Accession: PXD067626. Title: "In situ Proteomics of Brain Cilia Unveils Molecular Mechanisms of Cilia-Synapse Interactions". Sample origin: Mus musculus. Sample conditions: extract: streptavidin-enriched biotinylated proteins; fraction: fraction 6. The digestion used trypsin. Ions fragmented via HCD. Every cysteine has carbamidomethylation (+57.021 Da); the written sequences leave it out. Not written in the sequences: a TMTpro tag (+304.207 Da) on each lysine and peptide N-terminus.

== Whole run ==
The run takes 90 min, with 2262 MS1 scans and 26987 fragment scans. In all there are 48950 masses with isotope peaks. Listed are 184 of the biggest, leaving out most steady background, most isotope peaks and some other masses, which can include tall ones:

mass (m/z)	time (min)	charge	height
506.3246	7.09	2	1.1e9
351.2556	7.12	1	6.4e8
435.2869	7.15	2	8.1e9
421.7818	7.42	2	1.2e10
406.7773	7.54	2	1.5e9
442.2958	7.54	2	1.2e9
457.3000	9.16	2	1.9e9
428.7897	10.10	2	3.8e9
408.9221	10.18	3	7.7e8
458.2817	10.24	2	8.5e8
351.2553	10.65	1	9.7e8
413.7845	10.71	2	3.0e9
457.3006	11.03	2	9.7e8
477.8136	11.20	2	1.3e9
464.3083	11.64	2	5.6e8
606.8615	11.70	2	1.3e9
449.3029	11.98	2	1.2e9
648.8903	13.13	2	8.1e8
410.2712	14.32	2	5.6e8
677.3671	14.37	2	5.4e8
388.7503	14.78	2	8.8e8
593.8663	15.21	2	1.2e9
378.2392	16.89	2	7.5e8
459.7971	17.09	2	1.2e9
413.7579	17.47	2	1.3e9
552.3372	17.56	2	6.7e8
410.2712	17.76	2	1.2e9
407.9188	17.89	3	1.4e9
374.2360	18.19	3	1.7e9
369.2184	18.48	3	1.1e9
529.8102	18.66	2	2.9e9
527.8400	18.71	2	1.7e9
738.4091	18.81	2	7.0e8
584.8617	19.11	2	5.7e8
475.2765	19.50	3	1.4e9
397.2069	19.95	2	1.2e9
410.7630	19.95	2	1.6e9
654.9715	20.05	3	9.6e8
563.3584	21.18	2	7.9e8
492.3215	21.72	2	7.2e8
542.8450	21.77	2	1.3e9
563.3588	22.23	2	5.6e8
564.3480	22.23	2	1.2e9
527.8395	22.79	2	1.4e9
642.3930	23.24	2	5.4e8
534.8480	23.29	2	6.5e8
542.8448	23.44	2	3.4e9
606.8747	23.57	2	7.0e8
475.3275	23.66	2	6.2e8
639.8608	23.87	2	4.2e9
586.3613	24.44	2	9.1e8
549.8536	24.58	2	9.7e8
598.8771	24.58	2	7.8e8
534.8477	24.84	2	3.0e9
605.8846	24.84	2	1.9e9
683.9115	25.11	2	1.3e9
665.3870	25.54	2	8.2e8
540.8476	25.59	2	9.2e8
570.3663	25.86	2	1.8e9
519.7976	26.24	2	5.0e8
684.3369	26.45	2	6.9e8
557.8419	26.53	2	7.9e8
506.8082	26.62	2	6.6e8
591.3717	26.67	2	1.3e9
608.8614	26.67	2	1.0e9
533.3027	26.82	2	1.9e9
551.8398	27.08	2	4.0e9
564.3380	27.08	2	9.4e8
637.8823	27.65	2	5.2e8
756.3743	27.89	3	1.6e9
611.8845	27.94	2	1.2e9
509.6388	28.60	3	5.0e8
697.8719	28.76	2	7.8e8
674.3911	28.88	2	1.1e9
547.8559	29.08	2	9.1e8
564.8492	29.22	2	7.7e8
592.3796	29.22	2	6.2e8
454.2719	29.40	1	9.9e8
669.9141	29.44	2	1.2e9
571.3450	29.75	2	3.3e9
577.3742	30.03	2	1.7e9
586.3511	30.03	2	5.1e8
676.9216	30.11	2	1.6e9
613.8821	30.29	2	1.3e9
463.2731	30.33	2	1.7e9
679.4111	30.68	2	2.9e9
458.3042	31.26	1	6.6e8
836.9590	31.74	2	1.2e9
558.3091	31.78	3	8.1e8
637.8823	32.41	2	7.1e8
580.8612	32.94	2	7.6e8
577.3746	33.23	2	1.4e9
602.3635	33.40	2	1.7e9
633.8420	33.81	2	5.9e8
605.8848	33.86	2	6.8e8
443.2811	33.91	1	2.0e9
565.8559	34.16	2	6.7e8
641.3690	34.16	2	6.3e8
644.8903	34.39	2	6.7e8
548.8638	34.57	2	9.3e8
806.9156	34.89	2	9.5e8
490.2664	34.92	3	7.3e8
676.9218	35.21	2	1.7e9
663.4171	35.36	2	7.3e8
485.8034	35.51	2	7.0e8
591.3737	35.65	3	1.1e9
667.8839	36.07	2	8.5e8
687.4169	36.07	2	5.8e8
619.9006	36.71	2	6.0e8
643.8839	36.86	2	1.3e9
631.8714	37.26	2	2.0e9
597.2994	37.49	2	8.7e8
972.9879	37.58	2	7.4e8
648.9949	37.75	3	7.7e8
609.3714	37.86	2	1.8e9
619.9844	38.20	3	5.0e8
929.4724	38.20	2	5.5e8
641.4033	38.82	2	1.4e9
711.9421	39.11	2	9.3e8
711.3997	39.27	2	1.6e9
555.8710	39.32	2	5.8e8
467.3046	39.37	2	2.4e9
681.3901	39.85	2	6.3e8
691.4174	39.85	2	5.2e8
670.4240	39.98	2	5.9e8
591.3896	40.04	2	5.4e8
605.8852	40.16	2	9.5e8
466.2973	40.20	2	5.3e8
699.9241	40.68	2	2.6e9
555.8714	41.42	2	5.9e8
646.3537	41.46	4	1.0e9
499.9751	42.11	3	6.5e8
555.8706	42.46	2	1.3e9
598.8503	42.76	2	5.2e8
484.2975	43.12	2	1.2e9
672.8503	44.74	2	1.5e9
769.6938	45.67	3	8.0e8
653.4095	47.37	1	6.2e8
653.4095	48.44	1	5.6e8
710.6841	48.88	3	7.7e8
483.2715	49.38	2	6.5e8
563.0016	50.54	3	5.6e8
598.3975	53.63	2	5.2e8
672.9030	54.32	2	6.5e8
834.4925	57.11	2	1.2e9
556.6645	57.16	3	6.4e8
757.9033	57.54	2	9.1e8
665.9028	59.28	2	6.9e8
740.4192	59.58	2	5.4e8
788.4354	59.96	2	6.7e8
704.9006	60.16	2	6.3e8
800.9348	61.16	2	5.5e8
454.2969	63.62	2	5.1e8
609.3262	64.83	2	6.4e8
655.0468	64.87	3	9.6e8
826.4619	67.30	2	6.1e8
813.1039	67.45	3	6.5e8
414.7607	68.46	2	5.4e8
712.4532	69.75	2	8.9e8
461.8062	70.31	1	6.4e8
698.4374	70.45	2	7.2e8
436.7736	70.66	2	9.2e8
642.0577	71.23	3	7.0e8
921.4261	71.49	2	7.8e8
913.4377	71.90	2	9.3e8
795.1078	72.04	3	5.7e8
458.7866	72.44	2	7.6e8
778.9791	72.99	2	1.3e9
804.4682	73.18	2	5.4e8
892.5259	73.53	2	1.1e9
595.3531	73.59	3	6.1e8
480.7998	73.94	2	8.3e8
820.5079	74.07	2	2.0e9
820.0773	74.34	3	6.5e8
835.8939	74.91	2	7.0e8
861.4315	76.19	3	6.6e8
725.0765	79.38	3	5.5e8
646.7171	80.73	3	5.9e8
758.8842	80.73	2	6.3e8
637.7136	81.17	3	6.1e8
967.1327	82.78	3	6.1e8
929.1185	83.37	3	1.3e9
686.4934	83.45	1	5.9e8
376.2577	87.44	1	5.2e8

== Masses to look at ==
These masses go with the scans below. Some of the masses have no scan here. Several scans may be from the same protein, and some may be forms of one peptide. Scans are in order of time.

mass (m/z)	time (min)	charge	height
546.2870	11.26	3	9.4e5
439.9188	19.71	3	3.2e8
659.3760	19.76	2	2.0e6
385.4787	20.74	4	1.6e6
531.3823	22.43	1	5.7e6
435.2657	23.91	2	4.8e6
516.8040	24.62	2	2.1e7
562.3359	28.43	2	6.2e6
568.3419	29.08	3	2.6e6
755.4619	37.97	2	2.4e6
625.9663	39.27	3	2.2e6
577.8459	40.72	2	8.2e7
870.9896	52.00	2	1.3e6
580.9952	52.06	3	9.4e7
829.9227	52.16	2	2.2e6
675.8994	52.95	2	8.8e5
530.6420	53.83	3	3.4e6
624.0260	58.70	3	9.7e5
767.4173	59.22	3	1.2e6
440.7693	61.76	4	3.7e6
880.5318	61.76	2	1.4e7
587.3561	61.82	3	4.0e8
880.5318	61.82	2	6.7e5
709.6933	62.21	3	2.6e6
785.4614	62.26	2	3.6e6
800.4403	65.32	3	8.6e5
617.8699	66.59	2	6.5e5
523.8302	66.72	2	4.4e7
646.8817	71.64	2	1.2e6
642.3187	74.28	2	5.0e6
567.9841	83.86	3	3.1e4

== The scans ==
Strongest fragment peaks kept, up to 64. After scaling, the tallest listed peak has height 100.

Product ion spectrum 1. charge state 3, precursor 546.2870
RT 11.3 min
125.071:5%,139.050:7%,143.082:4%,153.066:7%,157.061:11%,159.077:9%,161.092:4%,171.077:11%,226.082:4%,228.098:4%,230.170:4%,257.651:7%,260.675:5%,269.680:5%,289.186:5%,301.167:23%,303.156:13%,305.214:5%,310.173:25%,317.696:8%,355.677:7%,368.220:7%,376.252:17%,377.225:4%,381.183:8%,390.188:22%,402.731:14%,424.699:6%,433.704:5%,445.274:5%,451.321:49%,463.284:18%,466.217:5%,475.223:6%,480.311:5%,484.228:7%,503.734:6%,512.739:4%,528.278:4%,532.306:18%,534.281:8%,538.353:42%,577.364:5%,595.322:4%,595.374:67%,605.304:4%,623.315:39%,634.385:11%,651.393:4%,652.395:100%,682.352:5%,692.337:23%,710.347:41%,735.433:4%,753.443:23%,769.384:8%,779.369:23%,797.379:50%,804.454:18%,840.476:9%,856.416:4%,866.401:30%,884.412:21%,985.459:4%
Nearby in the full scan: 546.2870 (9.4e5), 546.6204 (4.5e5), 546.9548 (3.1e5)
Labelled peaks:
m/z 451.321: y1 +K
m/z 538.353: y2 +S
m/z 269.680: y2 2+
m/z 595.374: y3 +G
m/z 652.395: y4 +G
m/z 753.443: y5 +T
m/z 377.225: y5 2+
m/z 840.476: y6 +S
m/z 376.252: b1 +A
m/z 463.284: b2 +S
m/z 623.315: b3 +C
m/z 710.347: b4 +S
m/z 797.379: b5 +S
m/z 884.412: b6 +S
m/z 985.459: b7 +T
m/z 260.675: y2-H2O 2+
m/z 577.364: y3-H2O
m/z 289.186: y3-H2O 2+
m/z 634.385: y4-H2O
m/z 317.696: y4-H2O 2+
m/z 735.433: y5-H2O
m/z 368.220: y5-H2O 2+
m/z 445.274: b2-H2O
m/z 605.304: b3-H2O
m/z 692.337: b4-H2O
m/z 779.369: b5-H2O
m/z 866.401: b6-H2O
m/z 595.322: a3
m/z 682.352: a4
m/z 769.384: a5
m/z 856.416: a6
m/z 159.077: int TG
m/z 305.214: intact tag
Match: ASCSSSTGGSK [0.99]
Source protein: Glycogen [starch] synthase, muscle (Gys1, Q9Z1E4)

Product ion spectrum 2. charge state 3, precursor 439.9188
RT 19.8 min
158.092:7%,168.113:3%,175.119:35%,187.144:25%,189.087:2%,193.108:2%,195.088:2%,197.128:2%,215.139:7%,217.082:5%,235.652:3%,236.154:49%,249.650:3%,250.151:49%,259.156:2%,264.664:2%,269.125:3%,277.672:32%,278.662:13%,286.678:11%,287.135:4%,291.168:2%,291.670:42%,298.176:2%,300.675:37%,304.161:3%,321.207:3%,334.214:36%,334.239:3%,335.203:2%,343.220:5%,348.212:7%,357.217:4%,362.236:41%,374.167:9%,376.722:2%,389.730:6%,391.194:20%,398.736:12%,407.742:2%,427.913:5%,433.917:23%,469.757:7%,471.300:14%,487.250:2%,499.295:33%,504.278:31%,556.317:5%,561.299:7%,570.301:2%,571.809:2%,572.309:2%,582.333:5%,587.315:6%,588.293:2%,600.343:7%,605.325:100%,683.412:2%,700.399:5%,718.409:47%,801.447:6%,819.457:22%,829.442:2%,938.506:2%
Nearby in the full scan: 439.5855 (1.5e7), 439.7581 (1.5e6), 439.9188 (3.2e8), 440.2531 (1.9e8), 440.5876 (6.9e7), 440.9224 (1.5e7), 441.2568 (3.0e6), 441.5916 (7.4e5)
Labelled peaks:
m/z 175.119: y1 +R
m/z 304.161: y2 +E
m/z 391.194: y3 +S
m/z 504.278: y4 +L
m/z 605.325: y5 +T
m/z 718.409: y6 +L
m/z 819.457: y7 +T
m/z 362.236: b1 +G
m/z 499.295: b2 +H
m/z 250.151: b2 2+
m/z 600.343: b3 +T
m/z 300.675: b3 2+
m/z 357.217: b4 2+ +L
m/z 407.742: b5 2+ +T
m/z 158.092: y1-NH3
m/z 287.135: y2-NH3
m/z 374.167: y3-NH3
m/z 487.250: y4-NH3
m/z 587.315: y5-H2O
m/z 588.293: y5-NH3
m/z 700.399: y6-H2O
m/z 801.447: y7-H2O
m/z 938.506: y8-H2O
m/z 469.757: y8-H2O 2+
m/z 582.333: b3-H2O
m/z 291.670: b3-H2O 2+
m/z 348.212: b4-H2O 2+
m/z 398.736: b5-H2O 2+
m/z 334.239: a1
m/z 471.300: a2
m/z 433.917: parent-H2O 3+
m/z 187.144: int TL-CO
m/z 189.087: int SE-CO
m/z 197.128: int TL-H2O
m/z 215.139: int TL
m/z 217.082: int SE
Match: GHTLTLSER [0.99]
Source protein: Propionyl-CoA carboxylase alpha chain, mitochondrial (Pcca, Q91ZA3)

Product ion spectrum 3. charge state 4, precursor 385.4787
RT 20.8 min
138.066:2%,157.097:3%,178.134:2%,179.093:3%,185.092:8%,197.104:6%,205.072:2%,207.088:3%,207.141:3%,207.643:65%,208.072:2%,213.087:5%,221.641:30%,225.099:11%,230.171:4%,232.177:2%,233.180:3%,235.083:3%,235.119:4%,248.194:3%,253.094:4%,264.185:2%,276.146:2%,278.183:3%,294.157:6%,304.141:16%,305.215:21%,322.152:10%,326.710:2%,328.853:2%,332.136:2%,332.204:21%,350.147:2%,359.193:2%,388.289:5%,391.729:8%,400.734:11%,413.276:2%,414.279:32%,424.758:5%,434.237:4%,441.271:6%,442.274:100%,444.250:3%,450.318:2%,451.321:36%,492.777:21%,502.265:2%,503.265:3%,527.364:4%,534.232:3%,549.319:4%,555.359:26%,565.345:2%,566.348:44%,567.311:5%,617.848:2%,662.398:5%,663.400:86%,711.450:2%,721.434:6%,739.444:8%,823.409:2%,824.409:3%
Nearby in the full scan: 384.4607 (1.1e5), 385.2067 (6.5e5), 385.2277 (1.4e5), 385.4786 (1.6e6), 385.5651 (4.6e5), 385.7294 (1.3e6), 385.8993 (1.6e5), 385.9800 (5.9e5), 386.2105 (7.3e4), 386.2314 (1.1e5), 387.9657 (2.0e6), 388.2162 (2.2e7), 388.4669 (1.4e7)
Labelled peaks:
m/z 451.321: y1 +K
m/z 566.348: y2 +D
m/z 663.400: y3 +P
m/z 332.204: y3 2+
m/z 400.734: y4 2+ +H
m/z 444.250: y5 2+ +S
m/z 492.777: y6 2+ +P
m/z 328.853: y6 3+
m/z 549.319: y7 2+ +L
m/z 442.274: b1 +H
m/z 221.641: b1 2+
m/z 555.359: b2 +L
m/z 278.183: b2 2+
m/z 326.710: b3 2+ +P
m/z 739.444: b4 +S
m/z 391.729: y4-H2O 2+
m/z 721.434: b4-H2O
m/z 414.279: a1
m/z 527.364: a2
m/z 711.450: a4
m/z 157.097: int PS-CO
m/z 185.092: int PS
m/z 197.104: int SH-CO
m/z 207.088: int SH-H2O
m/z 213.087: int PD
m/z 225.099: int SH
m/z 235.119: int HP
m/z 304.141: int PSH-H2O
m/z 322.152: int PSH
m/z 350.147: int HPD
m/z 534.232: int PSHPD
m/z 305.215: intact tag
Match: HLPSHPDK [0.99]
Source protein: Long-chain fatty acid transport protein 4 (Slc27a4, Q91VE0)

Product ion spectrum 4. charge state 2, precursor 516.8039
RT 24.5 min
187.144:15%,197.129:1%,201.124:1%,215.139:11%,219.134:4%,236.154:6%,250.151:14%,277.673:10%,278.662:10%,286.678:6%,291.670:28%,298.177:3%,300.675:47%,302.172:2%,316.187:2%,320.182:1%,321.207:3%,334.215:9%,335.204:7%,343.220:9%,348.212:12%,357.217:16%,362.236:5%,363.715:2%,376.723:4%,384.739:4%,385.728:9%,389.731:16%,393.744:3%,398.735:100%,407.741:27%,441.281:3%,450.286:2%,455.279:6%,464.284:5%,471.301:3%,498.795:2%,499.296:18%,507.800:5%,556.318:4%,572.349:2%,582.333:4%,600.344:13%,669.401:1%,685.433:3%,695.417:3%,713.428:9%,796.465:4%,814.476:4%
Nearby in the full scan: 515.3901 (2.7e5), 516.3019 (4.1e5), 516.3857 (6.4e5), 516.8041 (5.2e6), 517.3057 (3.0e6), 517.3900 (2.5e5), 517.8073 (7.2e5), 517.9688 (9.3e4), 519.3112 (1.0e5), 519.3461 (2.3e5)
Relative to scan 2, the neutral mass is about 285.14 Da lighter. The peaks in common include that scan's b1, b2, b3, b4 2+ and b5 2+. Shifted by that mass: scan 2's y4 to 219.134 (y2 here), y5 to 320.182 (y3 here).
Labelled peaks:
m/z 219.134: y2 +LS
m/z 320.182: y3 +T
m/z 362.236: b1 +G
m/z 499.296: b2 +H
m/z 600.344: b3 +T
m/z 713.428: b4 +L
m/z 357.217: b4 2+
m/z 814.476: b5 +T
m/z 407.741: b5 2+
m/z 464.284: b6 2+ +L
m/z 201.124: y2-H2O
m/z 302.172: y3-H2O
m/z 582.333: b3-H2O
m/z 695.417: b4-H2O
m/z 348.212: b4-H2O 2+
m/z 796.465: b5-H2O
m/z 398.735: b5-H2O 2+
m/z 455.279: b6-H2O 2+
m/z 471.301: a2
m/z 572.349: a3
m/z 685.433: a4
m/z 507.800: parent-H2O 2+
m/z 187.144: int TL-CO
m/z 197.129: int TL-H2O
m/z 215.139: int TL
m/z 298.177: int TLT-H2O
m/z 316.187: int TLT
Match: GHTLTLS [0.99]
Source protein: Propionyl-CoA carboxylase alpha chain, mitochondrial (Pcca, Q91ZA3)

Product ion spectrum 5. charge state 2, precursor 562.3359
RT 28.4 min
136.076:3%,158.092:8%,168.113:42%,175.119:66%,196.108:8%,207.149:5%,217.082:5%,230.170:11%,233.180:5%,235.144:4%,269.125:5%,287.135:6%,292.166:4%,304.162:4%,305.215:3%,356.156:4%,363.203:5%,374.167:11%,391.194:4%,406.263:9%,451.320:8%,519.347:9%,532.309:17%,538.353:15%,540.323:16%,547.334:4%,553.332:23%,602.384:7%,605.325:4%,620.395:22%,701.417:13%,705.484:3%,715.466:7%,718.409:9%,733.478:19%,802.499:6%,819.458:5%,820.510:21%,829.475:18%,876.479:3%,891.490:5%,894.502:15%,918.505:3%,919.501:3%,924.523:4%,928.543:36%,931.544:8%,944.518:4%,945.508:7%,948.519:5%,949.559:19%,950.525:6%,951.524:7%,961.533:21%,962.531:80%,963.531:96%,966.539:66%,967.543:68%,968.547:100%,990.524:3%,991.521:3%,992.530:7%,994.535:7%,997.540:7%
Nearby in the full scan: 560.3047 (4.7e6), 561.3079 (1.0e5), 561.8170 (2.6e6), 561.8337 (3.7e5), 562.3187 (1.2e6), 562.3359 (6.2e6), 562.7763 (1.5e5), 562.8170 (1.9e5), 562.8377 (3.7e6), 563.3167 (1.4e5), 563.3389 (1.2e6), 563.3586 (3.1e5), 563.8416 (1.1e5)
Against scan 2, this peptide measures about 194.08 Da lighter. The peaks in common include that scan's y1, y2, y3, y5 and y6. Moved by the same mass: that scan's b3 to 406.263 (b1 here).
Labelled peaks:
m/z 175.119: y1 +R
m/z 304.162: y2 +E
m/z 391.194: y3 +S
m/z 605.325: y5 +TL
m/z 718.409: y6 +L
m/z 406.263: b1 +T
m/z 519.347: b2 +L
m/z 620.395: b3 +T
m/z 733.478: b4 +L
m/z 820.510: b5 +S
m/z 949.559: b6 +E
m/z 158.092: y1-NH3
m/z 287.135: y2-NH3
m/z 374.167: y3-NH3
m/z 602.384: b3-H2O
m/z 715.466: b4-H2O
m/z 802.499: b5-H2O
m/z 931.544: b6-H2O
m/z 705.484: a4
m/z 553.332: parent-H2O 2+
m/z 305.215: intact tag
Match: TLTLSER [0.99]
Source protein: Propionyl-CoA carboxylase alpha chain, mitochondrial (Pcca, Q91ZA3)

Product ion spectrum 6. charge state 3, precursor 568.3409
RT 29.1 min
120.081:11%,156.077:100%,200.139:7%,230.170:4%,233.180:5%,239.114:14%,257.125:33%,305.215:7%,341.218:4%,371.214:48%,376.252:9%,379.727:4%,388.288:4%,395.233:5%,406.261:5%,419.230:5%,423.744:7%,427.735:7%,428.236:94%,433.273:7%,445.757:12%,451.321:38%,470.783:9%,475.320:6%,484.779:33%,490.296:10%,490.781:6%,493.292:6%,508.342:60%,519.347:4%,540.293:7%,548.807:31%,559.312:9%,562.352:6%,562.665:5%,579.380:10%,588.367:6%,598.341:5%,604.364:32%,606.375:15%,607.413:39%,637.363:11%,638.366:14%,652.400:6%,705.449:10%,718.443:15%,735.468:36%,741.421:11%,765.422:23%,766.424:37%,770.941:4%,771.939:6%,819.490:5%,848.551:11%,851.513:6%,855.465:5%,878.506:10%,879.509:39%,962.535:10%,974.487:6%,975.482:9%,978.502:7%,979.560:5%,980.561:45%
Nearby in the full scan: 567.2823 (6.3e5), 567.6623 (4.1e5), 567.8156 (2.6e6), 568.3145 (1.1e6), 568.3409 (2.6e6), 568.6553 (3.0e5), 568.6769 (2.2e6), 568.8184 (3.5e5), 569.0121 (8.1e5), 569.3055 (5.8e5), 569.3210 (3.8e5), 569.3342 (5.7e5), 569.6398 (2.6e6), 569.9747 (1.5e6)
Labelled peaks:
m/z 451.321: y1 +K
m/z 508.342: y2 +G
m/z 607.413: y3 +V
m/z 735.468: y4 +Q
m/z 848.551: y5 +I
m/z 376.252: b1 +A
m/z 475.320: b2 +V
m/z 604.364: b3 +E
m/z 741.421: b4 +H
m/z 371.214: b4 2+
m/z 855.465: b5 +N
m/z 428.236: b5 2+
m/z 484.779: b6 2+ +I
m/z 548.807: b7 2+ +Q
m/z 598.341: b8 2+ +V
m/z 718.443: y4-NH3
m/z 419.230: b5-H2O 2+
m/z 540.293: b7-NH3 2+
m/z 562.665: parent-NH3 3+
m/z 341.218: int IQV
m/z 305.215: intact tag
Match: AVEHNIQVGK [0.99]
Source protein: Serine/threonine-protein kinase SMG1 (Smg1, Q8BKX6)

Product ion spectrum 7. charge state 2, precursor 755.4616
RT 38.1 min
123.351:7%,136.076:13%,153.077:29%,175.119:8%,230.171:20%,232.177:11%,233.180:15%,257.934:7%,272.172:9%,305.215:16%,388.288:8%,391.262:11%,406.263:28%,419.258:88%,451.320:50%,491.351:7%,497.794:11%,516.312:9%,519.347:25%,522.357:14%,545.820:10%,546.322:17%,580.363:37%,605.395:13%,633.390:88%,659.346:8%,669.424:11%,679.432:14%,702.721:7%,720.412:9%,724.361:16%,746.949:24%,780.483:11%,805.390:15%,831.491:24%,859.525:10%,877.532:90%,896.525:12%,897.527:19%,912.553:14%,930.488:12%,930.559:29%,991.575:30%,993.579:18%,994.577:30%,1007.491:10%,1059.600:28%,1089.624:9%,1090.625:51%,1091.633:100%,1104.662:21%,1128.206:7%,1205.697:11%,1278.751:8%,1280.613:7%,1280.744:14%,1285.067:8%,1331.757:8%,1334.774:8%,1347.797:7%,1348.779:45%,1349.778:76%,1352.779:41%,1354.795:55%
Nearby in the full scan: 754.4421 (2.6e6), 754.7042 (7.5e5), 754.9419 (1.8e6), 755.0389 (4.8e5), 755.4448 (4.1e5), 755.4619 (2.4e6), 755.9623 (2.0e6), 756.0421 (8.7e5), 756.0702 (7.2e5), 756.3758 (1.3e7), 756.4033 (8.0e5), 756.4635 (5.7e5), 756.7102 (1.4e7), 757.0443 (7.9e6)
Labelled peaks:
m/z 451.320: y1 +K
m/z 580.363: y2 +E
m/z 679.432: y3 +V
m/z 780.483: y4 +T
m/z 877.532: y5 +P
m/z 991.575: y6 +N
m/z 1104.662: y7 +L
m/z 406.263: b1 +T
m/z 519.347: b2 +L
m/z 633.390: b3 +N
m/z 831.491: b5 +PT
m/z 930.559: b6 +V
m/z 1059.600: b7 +E
m/z 859.525: y5-H2O
m/z 912.553: b6-H2O
m/z 491.351: a2
m/z 605.395: a3
m/z 746.949: parent-NH3 2+
m/z 305.215: intact tag
Match: TLNPTVEK [0.99]
Source protein: Cornichon family AMPA receptor auxiliary protein 1 (Cnih1, D6RGU4)

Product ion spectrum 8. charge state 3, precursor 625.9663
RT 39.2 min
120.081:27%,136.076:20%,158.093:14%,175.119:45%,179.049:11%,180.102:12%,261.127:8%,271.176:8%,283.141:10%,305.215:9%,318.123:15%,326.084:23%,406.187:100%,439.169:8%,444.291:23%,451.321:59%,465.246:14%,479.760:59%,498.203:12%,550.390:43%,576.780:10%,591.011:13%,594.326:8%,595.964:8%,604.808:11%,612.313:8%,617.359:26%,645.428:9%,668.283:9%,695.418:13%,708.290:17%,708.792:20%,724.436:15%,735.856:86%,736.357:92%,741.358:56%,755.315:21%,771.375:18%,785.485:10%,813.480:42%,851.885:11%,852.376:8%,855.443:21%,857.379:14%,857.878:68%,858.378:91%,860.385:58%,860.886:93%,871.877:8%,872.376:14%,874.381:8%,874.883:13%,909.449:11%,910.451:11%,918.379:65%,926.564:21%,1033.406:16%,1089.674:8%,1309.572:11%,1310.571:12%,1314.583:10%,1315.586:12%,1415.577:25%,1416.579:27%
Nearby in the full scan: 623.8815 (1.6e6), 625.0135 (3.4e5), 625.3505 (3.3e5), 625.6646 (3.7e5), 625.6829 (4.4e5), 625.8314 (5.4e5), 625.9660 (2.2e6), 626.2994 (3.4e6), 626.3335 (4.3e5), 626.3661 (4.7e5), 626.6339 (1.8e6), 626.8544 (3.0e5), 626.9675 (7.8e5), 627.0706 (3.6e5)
Labelled peaks:
m/z 175.119: y1 +R
m/z 406.187: y3 +AC
m/z 668.283: y5 +FD
m/z 755.315: y6 +S
m/z 918.379: y7 +Y
m/z 1033.406: y8 +D
m/z 1415.577: y12
m/z 708.290: y12 2+
m/z 479.760: b6 2+
m/z 604.808: b8 2+ +YS
m/z 735.856: b10 2+ +FD
m/z 771.375: b11 2+ +A
m/z 158.093: y1-NH3
m/z 318.123: y2-NH3
m/z 271.176: b2-NH3 2+
m/z 695.418: b4-NH3
m/z 498.203: int PPGMD
m/z 120.081: imm F
m/z 136.076: imm Y
m/z 305.215: intact tag
m/z 708.792: y12 2+ 13C
m/z 736.357: b10 2+ 13C
m/z 1416.579: y12 13C
Match: RPPGMDYSFDACR [0.99]
Source protein: Fibroblast growth factor receptor 3 (Fgfr3, Q61851)

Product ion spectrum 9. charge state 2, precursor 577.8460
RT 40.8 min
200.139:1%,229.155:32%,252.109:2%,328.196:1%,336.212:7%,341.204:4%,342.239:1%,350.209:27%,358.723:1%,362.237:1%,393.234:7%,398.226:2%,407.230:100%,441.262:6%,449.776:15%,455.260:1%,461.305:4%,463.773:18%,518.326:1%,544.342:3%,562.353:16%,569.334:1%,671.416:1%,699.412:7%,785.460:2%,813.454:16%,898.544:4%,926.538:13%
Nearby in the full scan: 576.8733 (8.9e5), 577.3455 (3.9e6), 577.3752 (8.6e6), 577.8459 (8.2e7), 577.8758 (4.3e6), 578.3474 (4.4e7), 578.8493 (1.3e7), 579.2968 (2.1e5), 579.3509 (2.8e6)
Labelled peaks:
m/z 229.155: y2 +PL
m/z 342.239: y3 +I
m/z 362.237: b1 +G
m/z 461.305: b2 +V
m/z 562.353: b3 +T
m/z 699.412: b4 +H
m/z 350.209: b4 2+
m/z 813.454: b5 +N
m/z 407.230: b5 2+
m/z 926.538: b6 +I
m/z 463.773: b6 2+
m/z 544.342: b3-H2O
m/z 341.204: b4-H2O 2+
m/z 398.226: b5-H2O 2+
m/z 455.260: b6-NH3 2+
m/z 671.416: a4
m/z 785.460: a5
m/z 898.544: a6
m/z 569.334: parent-NH3 2+
m/z 252.109: int HN
Match: GVTHNIPL [0.99]
Source protein: Propionyl-CoA carboxylase alpha chain, mitochondrial (Pcca, Q91ZA3)

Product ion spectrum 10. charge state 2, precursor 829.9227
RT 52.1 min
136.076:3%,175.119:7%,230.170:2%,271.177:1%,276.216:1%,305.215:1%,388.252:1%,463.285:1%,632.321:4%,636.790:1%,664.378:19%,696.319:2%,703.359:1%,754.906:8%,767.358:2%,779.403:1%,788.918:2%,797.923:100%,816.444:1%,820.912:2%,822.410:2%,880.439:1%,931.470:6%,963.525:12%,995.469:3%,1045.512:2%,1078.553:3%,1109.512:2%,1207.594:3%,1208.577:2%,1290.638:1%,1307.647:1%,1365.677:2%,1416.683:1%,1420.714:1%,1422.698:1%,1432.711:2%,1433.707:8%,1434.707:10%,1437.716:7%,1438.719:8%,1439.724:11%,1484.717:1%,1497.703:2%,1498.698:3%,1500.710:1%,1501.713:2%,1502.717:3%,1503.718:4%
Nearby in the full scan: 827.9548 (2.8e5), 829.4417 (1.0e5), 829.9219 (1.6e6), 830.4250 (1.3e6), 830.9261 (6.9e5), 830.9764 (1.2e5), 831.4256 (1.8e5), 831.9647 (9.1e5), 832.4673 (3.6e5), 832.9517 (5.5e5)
Labelled peaks:
m/z 175.119: y1 +R
m/z 664.378: y5
m/z 779.403: y6 +D
m/z 963.525: y8 +AL
m/z 1078.553: y9 +D
m/z 1207.594: y10 +E
m/z 696.319: b3 +M[Oxidation]ED
m/z 767.358: b4 +A
m/z 880.439: b5 +L
m/z 995.469: b6 +D
m/z 1109.512: b7 +N
m/z 1484.717: b10 +YVI
m/z 271.177: y2-NH3
m/z 632.321: b3-CH4SO
m/z 703.359: b4-CH4SO
m/z 816.444: b5-CH4SO
m/z 931.470: b6-CH4SO
m/z 1045.512: b7-CH4SO
m/z 1208.577: b8-CH4SO
m/z 1307.647: b9-CH4SO
m/z 797.923: parent-CH4SO 2+
m/z 820.912: parent-H2O 2+
m/z 136.076: imm Y
m/z 305.215: intact tag
Match: M[Oxidation]EDALDNYVIR [0.99]
Source protein: Propionyl-CoA carboxylase alpha chain, mitochondrial (Pcca, Q91ZA3)

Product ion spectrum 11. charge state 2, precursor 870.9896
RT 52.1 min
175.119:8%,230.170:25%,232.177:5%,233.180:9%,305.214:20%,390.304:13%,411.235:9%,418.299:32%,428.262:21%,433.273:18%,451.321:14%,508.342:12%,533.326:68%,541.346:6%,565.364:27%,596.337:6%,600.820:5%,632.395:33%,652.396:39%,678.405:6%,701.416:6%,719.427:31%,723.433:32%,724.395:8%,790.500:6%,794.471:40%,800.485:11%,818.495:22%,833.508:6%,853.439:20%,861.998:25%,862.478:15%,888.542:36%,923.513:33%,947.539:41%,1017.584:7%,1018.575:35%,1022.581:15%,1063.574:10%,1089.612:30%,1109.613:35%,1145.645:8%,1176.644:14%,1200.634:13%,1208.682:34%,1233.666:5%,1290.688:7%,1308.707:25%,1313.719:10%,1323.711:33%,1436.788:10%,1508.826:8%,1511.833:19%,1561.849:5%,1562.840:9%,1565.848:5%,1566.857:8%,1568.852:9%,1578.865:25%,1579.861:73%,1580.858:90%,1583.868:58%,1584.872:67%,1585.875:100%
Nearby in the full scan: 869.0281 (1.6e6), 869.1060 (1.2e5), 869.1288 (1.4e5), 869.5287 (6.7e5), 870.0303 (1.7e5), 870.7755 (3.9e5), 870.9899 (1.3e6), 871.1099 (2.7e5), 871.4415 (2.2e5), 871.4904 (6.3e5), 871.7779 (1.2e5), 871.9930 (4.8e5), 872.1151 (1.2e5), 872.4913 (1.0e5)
Labelled peaks:
m/z 175.119: y1 +R
m/z 428.262: y4 +PGV
m/z 541.346: y5 +L
m/z 678.405: y6 +H
m/z 888.542: y8 +PI
m/z 1017.584: y9 +E
m/z 1145.645: y10 +Q
m/z 1308.707: y11 +Y
m/z 433.273: b1 +Q
m/z 596.337: b2 +Y
m/z 724.395: b3 +Q
m/z 853.439: b4 +E
m/z 1063.574: b6 +PI
m/z 1200.634: b7 +H
m/z 600.820: b7 2+
m/z 1313.719: b8 +L
m/z 1566.857: b11 +PGV
m/z 411.235: y4-NH3
m/z 1290.688: y11-H2O
m/z 862.478: parent-NH3 2+
m/z 305.214: intact tag
Match: QYQEPIHLPGVR [0.99]
Source protein: Propionyl-CoA carboxylase alpha chain, mitochondrial (Pcca, Q91ZA3)

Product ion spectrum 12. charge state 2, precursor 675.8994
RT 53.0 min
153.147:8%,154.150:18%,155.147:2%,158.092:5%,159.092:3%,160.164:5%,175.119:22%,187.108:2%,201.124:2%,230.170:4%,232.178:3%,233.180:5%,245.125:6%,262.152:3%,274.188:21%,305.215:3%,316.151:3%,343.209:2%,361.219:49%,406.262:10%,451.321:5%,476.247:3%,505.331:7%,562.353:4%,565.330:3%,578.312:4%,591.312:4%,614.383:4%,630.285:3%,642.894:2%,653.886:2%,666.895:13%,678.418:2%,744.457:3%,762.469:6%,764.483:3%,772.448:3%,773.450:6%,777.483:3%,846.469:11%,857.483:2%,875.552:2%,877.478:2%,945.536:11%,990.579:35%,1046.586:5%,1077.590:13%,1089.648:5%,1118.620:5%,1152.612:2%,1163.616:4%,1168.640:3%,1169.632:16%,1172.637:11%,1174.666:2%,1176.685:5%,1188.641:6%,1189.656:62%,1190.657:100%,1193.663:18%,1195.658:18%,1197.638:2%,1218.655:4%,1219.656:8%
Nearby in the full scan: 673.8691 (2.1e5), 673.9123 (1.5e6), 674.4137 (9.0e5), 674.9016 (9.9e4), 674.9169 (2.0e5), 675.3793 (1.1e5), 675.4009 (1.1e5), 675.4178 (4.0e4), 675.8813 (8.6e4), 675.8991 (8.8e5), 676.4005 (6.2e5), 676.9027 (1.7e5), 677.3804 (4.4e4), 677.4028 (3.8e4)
Labelled peaks:
m/z 175.119: y1 +R
m/z 262.152: y2 +S
m/z 361.219: y3 +V
m/z 476.247: y4 +D
m/z 846.469: y8
m/z 945.536: y9 +V
m/z 406.262: b1 +T
m/z 505.331: b2 +V
m/z 562.353: b3 +G
m/z 762.469: b5 +LS
m/z 875.552: b6 +L
m/z 990.579: b7 +D
m/z 1089.648: b8 +V
m/z 1176.685: b9 +S
m/z 158.092: y1-NH3
m/z 245.125: y2-NH3
m/z 343.209: y3-H2O
m/z 744.457: b5-H2O
m/z 666.895: parent-H2O 2+
m/z 316.151: int SLD
m/z 305.215: intact tag
Match: TVGLSLDVSR [0.99]
Source protein: Serine/threonine-protein kinase SMG1 (Smg1, Q8BKX6)

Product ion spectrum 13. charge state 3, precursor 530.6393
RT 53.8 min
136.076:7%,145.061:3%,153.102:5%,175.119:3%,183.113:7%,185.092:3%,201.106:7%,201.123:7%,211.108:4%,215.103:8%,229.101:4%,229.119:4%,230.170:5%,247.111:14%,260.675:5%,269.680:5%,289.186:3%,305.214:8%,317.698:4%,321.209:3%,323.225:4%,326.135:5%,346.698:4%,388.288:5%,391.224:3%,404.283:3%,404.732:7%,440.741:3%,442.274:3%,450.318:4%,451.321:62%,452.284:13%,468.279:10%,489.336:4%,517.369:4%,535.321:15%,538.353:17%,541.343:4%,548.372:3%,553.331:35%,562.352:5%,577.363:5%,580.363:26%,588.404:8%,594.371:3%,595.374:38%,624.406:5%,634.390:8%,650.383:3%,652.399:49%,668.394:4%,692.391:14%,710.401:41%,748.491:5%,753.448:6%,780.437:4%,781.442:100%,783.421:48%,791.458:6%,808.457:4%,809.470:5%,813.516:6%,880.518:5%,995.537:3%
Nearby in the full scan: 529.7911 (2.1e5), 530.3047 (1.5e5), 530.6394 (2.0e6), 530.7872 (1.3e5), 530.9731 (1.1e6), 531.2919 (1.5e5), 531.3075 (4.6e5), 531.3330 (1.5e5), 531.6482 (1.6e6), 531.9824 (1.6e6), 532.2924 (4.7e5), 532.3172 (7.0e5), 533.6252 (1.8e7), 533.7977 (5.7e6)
Labelled peaks:
m/z 451.321: y1 +K
m/z 538.353: y2 +S
m/z 269.680: y2 2+
m/z 595.374: y3 +G
m/z 710.401: y4 +D
m/z 809.470: y5 +V
m/z 452.284: b1 +F
m/z 553.331: b2 +T
m/z 652.399: b3 +V
m/z 781.442: b4 +E
m/z 880.518: b5 +V
m/z 995.537: b6 +D
m/z 260.675: y2-H2O 2+
m/z 577.363: y3-H2O
m/z 289.186: y3-H2O 2+
m/z 692.391: y4-H2O
m/z 346.698: y4-H2O 2+
m/z 791.458: y5-H2O
m/z 535.321: b2-H2O
m/z 634.390: b3-H2O
m/z 624.406: a3
m/z 753.448: a4
m/z 145.061: int GS
m/z 183.113: int TV-H2O
m/z 201.123: int TV
m/z 211.108: int VE-H2O
m/z 215.103: int VD
m/z 229.119: int VE
m/z 305.214: intact tag
Match: FTVEVDGSK [0.99]
Source protein: Propionyl-CoA carboxylase alpha chain, mitochondrial (Pcca, Q91ZA3)

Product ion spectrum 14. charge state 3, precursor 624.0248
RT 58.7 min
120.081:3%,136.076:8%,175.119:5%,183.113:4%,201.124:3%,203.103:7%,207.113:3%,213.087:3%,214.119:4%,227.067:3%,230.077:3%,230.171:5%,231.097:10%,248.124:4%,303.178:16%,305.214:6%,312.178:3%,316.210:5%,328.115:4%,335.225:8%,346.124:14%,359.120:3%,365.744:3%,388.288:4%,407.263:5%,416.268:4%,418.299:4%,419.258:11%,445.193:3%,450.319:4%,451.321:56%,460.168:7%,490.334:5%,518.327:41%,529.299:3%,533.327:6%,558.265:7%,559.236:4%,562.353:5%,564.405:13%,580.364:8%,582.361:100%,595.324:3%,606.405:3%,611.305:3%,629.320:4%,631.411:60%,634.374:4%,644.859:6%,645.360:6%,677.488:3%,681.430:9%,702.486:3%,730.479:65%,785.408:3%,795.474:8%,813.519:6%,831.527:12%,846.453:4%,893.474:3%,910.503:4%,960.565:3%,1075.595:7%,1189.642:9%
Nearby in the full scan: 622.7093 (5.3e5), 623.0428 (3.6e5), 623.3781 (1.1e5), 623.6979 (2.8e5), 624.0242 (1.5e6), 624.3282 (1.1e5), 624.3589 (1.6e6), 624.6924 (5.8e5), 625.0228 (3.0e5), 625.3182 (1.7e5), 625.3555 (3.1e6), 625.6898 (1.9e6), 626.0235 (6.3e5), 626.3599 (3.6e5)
Labelled peaks:
m/z 451.321: y1 +K
m/z 582.361: y2 +M
m/z 681.430: y3 +V
m/z 795.474: y4 +N
m/z 910.503: y5 +D
m/z 419.258: b1 +N
m/z 518.327: b2 +V
m/z 631.411: b3 +L
m/z 730.479: b4 +V
m/z 831.527: b5 +T
m/z 960.565: b6 +E
m/z 1075.595: b7 +D
m/z 1189.642: b8 +N
m/z 893.474: y5-NH3
m/z 813.519: b5-H2O
m/z 490.334: a2
m/z 702.486: a4
m/z 183.113: int VT-H2O
m/z 201.124: int VT
m/z 203.103: int TE-CO
m/z 213.087: int TE-H2O
m/z 214.119: int NV
m/z 230.077: int DN
m/z 231.097: int TE
m/z 328.115: int TED-H2O
m/z 346.124: int TED
m/z 359.120: int EDN
m/z 445.193: int VTED
m/z 460.168: int TEDN
m/z 305.214: intact tag
Match: NVLVTEDNVMK [0.99]
Source protein: Fibroblast growth factor receptor 3 (Fgfr3, Q61851) (or a close relative)

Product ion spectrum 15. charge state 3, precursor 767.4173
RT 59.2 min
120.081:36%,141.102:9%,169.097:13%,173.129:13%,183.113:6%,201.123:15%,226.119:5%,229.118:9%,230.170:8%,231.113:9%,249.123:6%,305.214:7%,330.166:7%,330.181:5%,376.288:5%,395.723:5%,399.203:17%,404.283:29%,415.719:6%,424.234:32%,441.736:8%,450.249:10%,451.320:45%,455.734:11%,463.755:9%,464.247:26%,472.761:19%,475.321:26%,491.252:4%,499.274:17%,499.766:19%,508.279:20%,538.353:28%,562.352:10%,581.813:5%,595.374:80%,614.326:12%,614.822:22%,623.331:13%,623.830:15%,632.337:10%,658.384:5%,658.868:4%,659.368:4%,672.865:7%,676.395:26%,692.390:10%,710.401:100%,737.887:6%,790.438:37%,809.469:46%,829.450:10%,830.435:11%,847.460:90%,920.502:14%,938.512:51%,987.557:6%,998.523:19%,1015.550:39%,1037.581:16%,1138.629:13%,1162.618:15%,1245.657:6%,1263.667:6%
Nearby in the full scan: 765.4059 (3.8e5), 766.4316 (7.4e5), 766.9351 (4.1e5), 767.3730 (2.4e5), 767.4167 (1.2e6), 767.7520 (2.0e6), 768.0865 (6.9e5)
Against scan 13, the neutral mass is about 710.33 Da heavier. Shared peaks include scan 13's y1, y2, y3, y4 and y5. Shifted by that mass: scan 13's b1 to 1162.618 (b9 here), b2 to 1263.667 (b10 here).
Labelled peaks:
m/z 451.320: y1 +K
m/z 538.353: y2 +S
m/z 595.374: y3 +G
m/z 710.401: y4 +D
m/z 809.469: y5 +V
m/z 938.512: y6 +E
m/z 1037.581: y7 +V
m/z 1138.629: y8 +T
m/z 404.283: b1 +V
m/z 475.321: b2 +A
m/z 562.352: b3 +S
m/z 676.395: b4 +N
m/z 790.438: b5 +N
m/z 847.460: b6 +G
m/z 1015.550: b8 +PA
m/z 1162.618: b9 +F
m/z 1263.667: b10 +T
m/z 692.390: y4-H2O
m/z 920.502: y6-H2O
m/z 658.384: b4-H2O
m/z 659.368: b4-NH3
m/z 829.450: b6-H2O
m/z 830.435: b6-NH3
m/z 998.523: b8-NH3
m/z 1245.657: b10-H2O
m/z 376.288: a1
m/z 987.557: a8
m/z 141.102: int PA-CO
m/z 169.097: int PA
m/z 173.129: int TV-CO
m/z 183.113: int TV-H2O
m/z 201.123: int TV
m/z 226.119: int GPA
m/z 229.118: int VE
m/z 231.113: int FT-H2O
m/z 249.123: int FT
m/z 330.166: int TVE
m/z 120.081: imm F
m/z 305.214: intact tag
Match: VASNNGPAFTVEVDGSK [0.99]
Source protein: Propionyl-CoA carboxylase alpha chain, mitochondrial (Pcca, Q91ZA3)

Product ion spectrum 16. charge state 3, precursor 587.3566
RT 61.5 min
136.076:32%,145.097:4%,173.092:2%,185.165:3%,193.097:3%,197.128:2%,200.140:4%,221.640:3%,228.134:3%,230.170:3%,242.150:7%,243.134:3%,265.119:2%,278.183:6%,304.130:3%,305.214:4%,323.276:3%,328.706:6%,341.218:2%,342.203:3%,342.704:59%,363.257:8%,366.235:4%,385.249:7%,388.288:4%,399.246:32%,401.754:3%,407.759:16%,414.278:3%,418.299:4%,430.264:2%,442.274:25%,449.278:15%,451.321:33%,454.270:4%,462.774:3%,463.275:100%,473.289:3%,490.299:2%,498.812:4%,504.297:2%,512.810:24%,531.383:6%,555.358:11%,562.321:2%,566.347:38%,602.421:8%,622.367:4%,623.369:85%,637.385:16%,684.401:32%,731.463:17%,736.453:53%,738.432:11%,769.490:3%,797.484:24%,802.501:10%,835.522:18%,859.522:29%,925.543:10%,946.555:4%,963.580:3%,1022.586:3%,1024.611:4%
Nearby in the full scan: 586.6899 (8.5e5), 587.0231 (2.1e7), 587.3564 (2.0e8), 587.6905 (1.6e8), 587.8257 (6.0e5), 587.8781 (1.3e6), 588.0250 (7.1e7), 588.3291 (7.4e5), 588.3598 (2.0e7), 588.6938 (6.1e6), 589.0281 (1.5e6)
Labelled peaks:
m/z 451.321: y1 +K
m/z 566.347: y2 +D
m/z 623.369: y3 +G
m/z 736.453: y4 +L
m/z 835.522: y5 +V
m/z 963.580: y6 +Q
m/z 442.274: b1 +H
m/z 221.640: b1 2+
m/z 555.358: b2 +I
m/z 278.183: b2 2+
m/z 684.401: b3 +E
m/z 342.704: b3 2+
m/z 797.484: b4 +I
m/z 399.246: b4 2+
m/z 925.543: b5 +Q
m/z 463.275: b5 2+
m/z 1024.611: b6 +V
m/z 512.810: b6 2+
m/z 946.555: y6-NH3
m/z 473.289: y6-H2O 2+
m/z 454.270: b5-H2O 2+
m/z 504.297: b6-NH3 2+
m/z 414.278: a1
m/z 769.490: a4
m/z 200.140: int QV-CO
m/z 228.134: int QV
m/z 242.150: int IQ
m/z 243.134: int IE
m/z 341.218: int IQV
m/z 305.214: intact tag
Match: HIEIQVLGDK [0.99]
Source protein: Propionyl-CoA carboxylase alpha chain, mitochondrial (Pcca, Q91ZA3)

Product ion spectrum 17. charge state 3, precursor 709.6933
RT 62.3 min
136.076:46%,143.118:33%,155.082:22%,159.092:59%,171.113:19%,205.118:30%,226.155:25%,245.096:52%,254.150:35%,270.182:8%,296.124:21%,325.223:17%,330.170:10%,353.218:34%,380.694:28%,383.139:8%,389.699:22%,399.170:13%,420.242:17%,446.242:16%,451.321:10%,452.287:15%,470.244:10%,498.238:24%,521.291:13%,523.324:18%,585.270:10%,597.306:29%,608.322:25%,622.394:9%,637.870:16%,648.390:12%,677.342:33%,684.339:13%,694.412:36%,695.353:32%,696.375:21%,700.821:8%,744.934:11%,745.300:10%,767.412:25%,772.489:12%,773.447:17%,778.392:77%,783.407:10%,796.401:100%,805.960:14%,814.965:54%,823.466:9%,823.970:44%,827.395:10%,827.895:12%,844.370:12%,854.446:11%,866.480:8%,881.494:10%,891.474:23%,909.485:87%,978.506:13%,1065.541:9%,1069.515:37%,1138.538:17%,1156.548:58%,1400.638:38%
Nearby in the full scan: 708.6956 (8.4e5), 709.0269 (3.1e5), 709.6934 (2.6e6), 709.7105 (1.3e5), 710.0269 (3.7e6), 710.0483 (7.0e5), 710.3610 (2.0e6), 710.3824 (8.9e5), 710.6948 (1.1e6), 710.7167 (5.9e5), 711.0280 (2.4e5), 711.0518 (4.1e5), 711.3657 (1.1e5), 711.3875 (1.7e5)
Labelled peaks:
m/z 205.118: y2 +VS
m/z 420.242: b1 +D
m/z 521.291: b2 +T
m/z 608.322: b3 +S
m/z 695.353: b4 +S
m/z 796.401: b5 +T
m/z 909.485: b6 +L
m/z 1069.515: b7 +C
m/z 1156.548: b8 +S
m/z 1400.638: b10 +PM[Oxidation]
m/z 677.342: b4-H2O
m/z 778.392: b5-H2O
m/z 891.474: b6-H2O
m/z 1138.538: b8-H2O
m/z 881.494: a6
m/z 254.150: int PGV
m/z 270.182: int VVA
m/z 353.218: int PGVV
m/z 399.170: int PM[Oxidation]PG
m/z 452.287: int PGVVV
m/z 498.238: int PM[Oxidation]PGV
m/z 523.324: int PGVVVA
m/z 597.306: int PM[Oxidation]PGVV
Match: DTSSTLCSPM[Oxidation]PGVVVAVS [0.95]
Source protein: Propionyl-CoA carboxylase alpha chain, mitochondrial (Pcca, Q91ZA3)

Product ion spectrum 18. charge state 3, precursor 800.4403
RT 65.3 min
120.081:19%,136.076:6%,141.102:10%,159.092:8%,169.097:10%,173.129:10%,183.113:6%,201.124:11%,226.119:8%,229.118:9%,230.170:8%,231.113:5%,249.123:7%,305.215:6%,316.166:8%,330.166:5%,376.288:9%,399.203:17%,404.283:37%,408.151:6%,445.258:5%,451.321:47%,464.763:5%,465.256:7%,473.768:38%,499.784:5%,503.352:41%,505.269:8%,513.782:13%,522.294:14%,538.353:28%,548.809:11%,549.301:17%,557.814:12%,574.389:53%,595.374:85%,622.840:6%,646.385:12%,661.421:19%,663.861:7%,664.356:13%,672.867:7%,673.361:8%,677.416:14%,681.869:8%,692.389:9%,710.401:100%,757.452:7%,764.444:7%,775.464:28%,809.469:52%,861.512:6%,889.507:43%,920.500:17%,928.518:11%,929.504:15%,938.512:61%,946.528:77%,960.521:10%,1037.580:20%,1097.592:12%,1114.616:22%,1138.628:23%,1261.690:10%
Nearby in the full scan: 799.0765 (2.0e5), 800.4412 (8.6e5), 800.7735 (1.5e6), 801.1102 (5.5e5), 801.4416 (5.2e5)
Compared with scan 15, this peptide measures about 99.07 Da heavier. Recurring here: scan 15's y1, y2, y3, y4, y5, y6, y7 and y8. Shifted by that mass: that scan's b2 to 574.389 (b3 here), b3 to 661.421 (b4 here), b4 to 775.464 (b5 here), b5 to 889.507 (b6 here), b6 to 946.528 (b7 here).
Labelled peaks:
m/z 451.321: y1 +K
m/z 538.353: y2 +S
m/z 595.374: y3 +G
m/z 710.401: y4 +D
m/z 809.469: y5 +V
m/z 938.512: y6 +E
m/z 1037.580: y7 +V
m/z 1138.628: y8 +T
m/z 404.283: b1 +V
m/z 503.352: b2 +V
m/z 574.389: b3 +A
m/z 661.421: b4 +S
m/z 775.464: b5 +N
m/z 889.507: b6 +N
m/z 946.528: b7 +G
m/z 1114.616: b9 +PA
m/z 1261.690: b10 +F
m/z 692.389: y4-H2O
m/z 920.500: y6-H2O
m/z 757.452: b5-H2O
m/z 928.518: b7-H2O
m/z 929.504: b7-NH3
m/z 1097.592: b9-NH3
m/z 376.288: a1
m/z 861.512: a6
m/z 141.102: int PA-CO
m/z 169.097: int PA
m/z 173.129: int TV-CO
m/z 183.113: int TV-H2O
m/z 201.124: int TV
m/z 226.119: int GPA
m/z 229.118: int VE
m/z 231.113: int FT-H2O
m/z 249.123: int FT
m/z 316.166: int PAF
m/z 330.166: int TVE
m/z 120.081: imm F
m/z 305.215: intact tag
Match: VVASNNGPAFTVEVDGSK [0.99]
Source protein: Propionyl-CoA carboxylase alpha chain, mitochondrial (Pcca, Q91ZA3)

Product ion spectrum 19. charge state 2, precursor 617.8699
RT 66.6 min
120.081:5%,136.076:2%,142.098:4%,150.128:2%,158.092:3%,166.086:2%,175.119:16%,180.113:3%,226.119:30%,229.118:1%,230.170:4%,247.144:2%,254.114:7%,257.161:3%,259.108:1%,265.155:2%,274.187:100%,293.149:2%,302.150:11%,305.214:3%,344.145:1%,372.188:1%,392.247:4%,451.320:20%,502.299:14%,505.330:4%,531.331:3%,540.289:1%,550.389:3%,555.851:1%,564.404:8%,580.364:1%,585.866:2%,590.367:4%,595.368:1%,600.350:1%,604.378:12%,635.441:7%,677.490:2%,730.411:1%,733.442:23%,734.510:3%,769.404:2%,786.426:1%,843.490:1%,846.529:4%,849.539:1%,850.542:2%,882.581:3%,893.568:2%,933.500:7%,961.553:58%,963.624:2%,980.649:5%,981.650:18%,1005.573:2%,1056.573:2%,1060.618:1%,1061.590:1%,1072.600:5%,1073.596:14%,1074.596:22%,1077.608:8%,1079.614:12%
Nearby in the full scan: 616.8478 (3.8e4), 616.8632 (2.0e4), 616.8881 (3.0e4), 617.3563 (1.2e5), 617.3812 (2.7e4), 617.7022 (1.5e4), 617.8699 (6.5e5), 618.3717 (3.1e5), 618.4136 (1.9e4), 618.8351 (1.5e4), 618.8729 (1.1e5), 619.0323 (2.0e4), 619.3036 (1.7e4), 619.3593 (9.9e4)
Labelled peaks:
m/z 175.119: y1 +R
m/z 274.187: y2 +V
m/z 502.299: y4 +LD
m/z 730.411: y6 +LD
m/z 843.490: y7 +L
m/z 392.247: b1 +S
m/z 505.330: b2 +L
m/z 733.442: b4 +LD
m/z 846.529: b5 +L
m/z 961.553: b6 +D
m/z 1060.618: b7 +V
m/z 158.092: y1-NH3
m/z 257.161: y2-NH3
m/z 372.188: y3-NH3
m/z 229.118: int LD
m/z 344.145: int DLD
m/z 305.214: intact tag
Match: SLLDLDVR [0.98]
Source protein: Serine/threonine-protein phosphatase 6 regulatory ankyrin repeat subunit A (Ankrd28, Q505D1)

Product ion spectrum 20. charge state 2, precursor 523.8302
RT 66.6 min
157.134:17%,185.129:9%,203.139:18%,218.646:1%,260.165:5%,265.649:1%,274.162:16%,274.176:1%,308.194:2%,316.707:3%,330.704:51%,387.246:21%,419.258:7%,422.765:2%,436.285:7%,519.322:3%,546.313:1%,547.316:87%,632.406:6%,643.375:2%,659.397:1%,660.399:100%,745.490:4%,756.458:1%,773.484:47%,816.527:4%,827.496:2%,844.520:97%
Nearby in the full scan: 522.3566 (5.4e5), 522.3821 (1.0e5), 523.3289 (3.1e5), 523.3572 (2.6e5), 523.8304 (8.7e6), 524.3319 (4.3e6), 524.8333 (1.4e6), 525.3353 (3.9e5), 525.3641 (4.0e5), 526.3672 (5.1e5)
Labelled peaks:
m/z 203.139: y2 +IA
m/z 274.176: y3 +A
m/z 419.258: b1 +N
m/z 547.316: b2 +Q
m/z 660.399: b3 +L
m/z 773.484: b4 +L
m/z 844.520: b5 +A
m/z 185.129: y2-H2O
m/z 643.375: b3-NH3
m/z 756.458: b4-NH3
m/z 827.496: b5-NH3
m/z 519.322: a2
m/z 632.406: a3
m/z 745.490: a4
m/z 816.527: a5
Match: NQLLAIA [0.98]
Source protein: Propionyl-CoA carboxylase alpha chain, mitochondrial (Pcca, Q91ZA3)

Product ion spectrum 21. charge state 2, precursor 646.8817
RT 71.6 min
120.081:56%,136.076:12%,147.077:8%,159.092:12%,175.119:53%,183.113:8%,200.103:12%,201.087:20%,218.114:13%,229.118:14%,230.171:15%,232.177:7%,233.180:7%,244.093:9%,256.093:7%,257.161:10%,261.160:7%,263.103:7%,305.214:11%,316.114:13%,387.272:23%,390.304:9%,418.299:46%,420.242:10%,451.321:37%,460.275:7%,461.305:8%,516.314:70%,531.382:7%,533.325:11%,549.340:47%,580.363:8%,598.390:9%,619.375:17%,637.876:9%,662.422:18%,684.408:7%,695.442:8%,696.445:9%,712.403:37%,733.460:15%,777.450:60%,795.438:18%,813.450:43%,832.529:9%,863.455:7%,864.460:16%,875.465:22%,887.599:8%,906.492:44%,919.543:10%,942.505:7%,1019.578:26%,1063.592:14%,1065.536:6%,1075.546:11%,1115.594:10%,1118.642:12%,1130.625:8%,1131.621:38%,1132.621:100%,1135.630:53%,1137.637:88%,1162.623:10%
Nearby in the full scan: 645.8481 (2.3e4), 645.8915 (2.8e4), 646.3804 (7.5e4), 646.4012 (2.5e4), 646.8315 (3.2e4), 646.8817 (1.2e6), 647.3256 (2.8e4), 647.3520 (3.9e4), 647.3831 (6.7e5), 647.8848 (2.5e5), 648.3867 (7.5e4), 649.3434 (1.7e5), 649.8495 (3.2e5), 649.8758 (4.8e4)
Labelled peaks:
m/z 175.119: y1 +R
m/z 387.272: y3 +IV
m/z 516.314: y4 +E
m/z 875.465: y7 +MID
m/z 418.299: b1 +L
m/z 549.340: b2 +M
m/z 662.422: b3 +I
m/z 777.450: b4 +D
m/z 906.492: b5 +E
m/z 1019.578: b6 +I
m/z 1118.642: b7 +V
m/z 257.161: y2-NH3
m/z 390.304: a1
m/z 637.876: parent-H2O 2+
m/z 305.214: intact tag
Match: LMIDEIVR [0.99]
Source protein: Meiosis-specific nuclear structural protein 1 (Mns1, Q61884)

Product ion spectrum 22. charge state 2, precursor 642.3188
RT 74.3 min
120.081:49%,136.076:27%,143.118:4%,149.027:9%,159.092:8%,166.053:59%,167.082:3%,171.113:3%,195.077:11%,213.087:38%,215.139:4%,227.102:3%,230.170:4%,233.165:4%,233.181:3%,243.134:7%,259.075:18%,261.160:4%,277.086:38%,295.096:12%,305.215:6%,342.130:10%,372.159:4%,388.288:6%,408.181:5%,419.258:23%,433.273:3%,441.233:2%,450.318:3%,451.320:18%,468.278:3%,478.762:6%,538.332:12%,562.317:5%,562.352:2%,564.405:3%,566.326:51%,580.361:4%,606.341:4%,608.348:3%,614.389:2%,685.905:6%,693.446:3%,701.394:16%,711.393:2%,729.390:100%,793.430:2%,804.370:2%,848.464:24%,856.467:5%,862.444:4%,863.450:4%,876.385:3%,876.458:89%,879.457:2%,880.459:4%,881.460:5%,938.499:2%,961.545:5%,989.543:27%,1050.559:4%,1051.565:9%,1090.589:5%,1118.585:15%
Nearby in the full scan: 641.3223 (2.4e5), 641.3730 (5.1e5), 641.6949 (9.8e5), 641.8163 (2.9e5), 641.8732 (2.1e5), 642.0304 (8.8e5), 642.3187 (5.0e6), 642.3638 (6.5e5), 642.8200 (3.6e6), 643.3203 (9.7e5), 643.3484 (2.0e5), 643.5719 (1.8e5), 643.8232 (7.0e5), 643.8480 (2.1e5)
Labelled peaks:
m/z 166.053: y1 +M[Oxidation]
m/z 295.096: y2 +E
m/z 408.181: y3 +L
m/z 419.258: b1 +N
m/z 566.326: b2 +F
m/z 729.390: b3 +Y
m/z 876.458: b4 +F
m/z 989.543: b5 +L
m/z 1118.585: b6 +E
m/z 277.086: y2-H2O
m/z 538.332: a2
m/z 701.394: a3
m/z 848.464: a4
m/z 961.545: a5
m/z 1090.589: a6
m/z 215.139: int LE-CO
m/z 233.165: int FL-CO
m/z 243.134: int LE
m/z 261.160: int FL
m/z 120.081: imm F
m/z 136.076: imm Y
m/z 305.215: intact tag
Match: NFYFLEM[Oxidation] [0.99]
Source protein: Propionyl-CoA carboxylase alpha chain, mitochondrial (Pcca, Q91ZA3)

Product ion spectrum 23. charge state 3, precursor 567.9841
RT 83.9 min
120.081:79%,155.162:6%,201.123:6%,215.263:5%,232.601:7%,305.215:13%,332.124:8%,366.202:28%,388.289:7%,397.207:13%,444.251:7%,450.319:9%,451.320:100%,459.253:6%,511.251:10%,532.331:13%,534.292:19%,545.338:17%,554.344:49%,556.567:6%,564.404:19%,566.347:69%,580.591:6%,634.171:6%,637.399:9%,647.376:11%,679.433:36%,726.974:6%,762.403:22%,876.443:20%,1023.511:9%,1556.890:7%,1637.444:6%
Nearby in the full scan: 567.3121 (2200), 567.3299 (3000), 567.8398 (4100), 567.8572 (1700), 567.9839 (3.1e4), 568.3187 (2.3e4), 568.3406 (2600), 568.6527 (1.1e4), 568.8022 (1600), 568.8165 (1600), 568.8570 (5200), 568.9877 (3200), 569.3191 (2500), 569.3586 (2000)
Labelled peaks: nothing assigned
Match: no reliable match

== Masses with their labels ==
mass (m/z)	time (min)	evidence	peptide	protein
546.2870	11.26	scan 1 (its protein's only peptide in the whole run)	ASCSSSTGGSK	Gys1 (rests on one peptide)
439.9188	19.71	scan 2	GHTLTLSER	Pcca
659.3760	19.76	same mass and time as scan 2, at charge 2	GHTLTLSER	Pcca
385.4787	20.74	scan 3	HLPSHPDK	Slc27a4
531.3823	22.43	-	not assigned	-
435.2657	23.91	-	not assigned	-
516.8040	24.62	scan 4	GHTLTLS	Pcca
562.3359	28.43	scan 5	TLTLSER	Pcca
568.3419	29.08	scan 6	AVEHNIQVGK	Smg1
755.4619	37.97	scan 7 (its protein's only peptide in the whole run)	TLNPTVEK	Cnih1 (rests on one peptide)
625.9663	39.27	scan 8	RPPGMDYSFDACR	Fgfr3
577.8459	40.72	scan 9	GVTHNIPL	Pcca
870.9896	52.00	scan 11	QYQEPIHLPGVR	Pcca
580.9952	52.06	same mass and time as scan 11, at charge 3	QYQEPIHLPGVR	Pcca
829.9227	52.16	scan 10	M[Oxidation]EDALDNYVIR	Pcca
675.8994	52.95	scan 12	TVGLSLDVSR	Smg1
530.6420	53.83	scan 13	FTVEVDGSK	Pcca
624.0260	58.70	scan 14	NVLVTEDNVMK	Fgfr3 (or a close relative)
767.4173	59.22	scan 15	VASNNGPAFTVEVDGSK	Pcca
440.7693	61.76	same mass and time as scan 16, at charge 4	HIEIQVLGDK	Pcca
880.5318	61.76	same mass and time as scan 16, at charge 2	HIEIQVLGDK	Pcca
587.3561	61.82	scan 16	HIEIQVLGDK	Pcca
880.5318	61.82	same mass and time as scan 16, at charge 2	HIEIQVLGDK	Pcca
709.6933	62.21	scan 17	DTSSTLCSPM[Oxidation]PGVVVAVS	Pcca
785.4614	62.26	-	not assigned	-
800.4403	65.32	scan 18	VVASNNGPAFTVEVDGSK	Pcca
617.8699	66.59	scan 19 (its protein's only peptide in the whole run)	SLLDLDVR	Ankrd28 (rests on one peptide)
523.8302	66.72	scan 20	NQLLAIA	Pcca
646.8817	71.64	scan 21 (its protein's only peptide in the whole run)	LMIDEIVR	Mns1 (rests on one peptide)
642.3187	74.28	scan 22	NFYFLEM[Oxidation]	Pcca
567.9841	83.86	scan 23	not assigned	-

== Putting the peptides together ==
- Scans 2, 4, 5, 9, 10, 11, 13, 15, 16, 17, 18, 20 and 22: 13 peptides of Propionyl-CoA carboxylase alpha chain, mitochondrial (Pcca, Q91ZA3). These scans cover residues 265-274, 340-346, 415-426, 462-480, 510-525, 568-585 and 653-670 of its 724 residues.
- Scans 6 and 12: 2 peptides of Serine/threonine-protein kinase SMG1 (Smg1, Q8BKX6). These scans cover residues 2261-2270 and 3139-3148 of its 3658 residues.
- Scans 8 and 14: 2 peptides of Fibroblast growth factor receptor 3 (Fgfr3, Q61851). These scans cover residues 565-577 and 616-626 of its 801 residues. 1 of the peptides could also come from a close relative.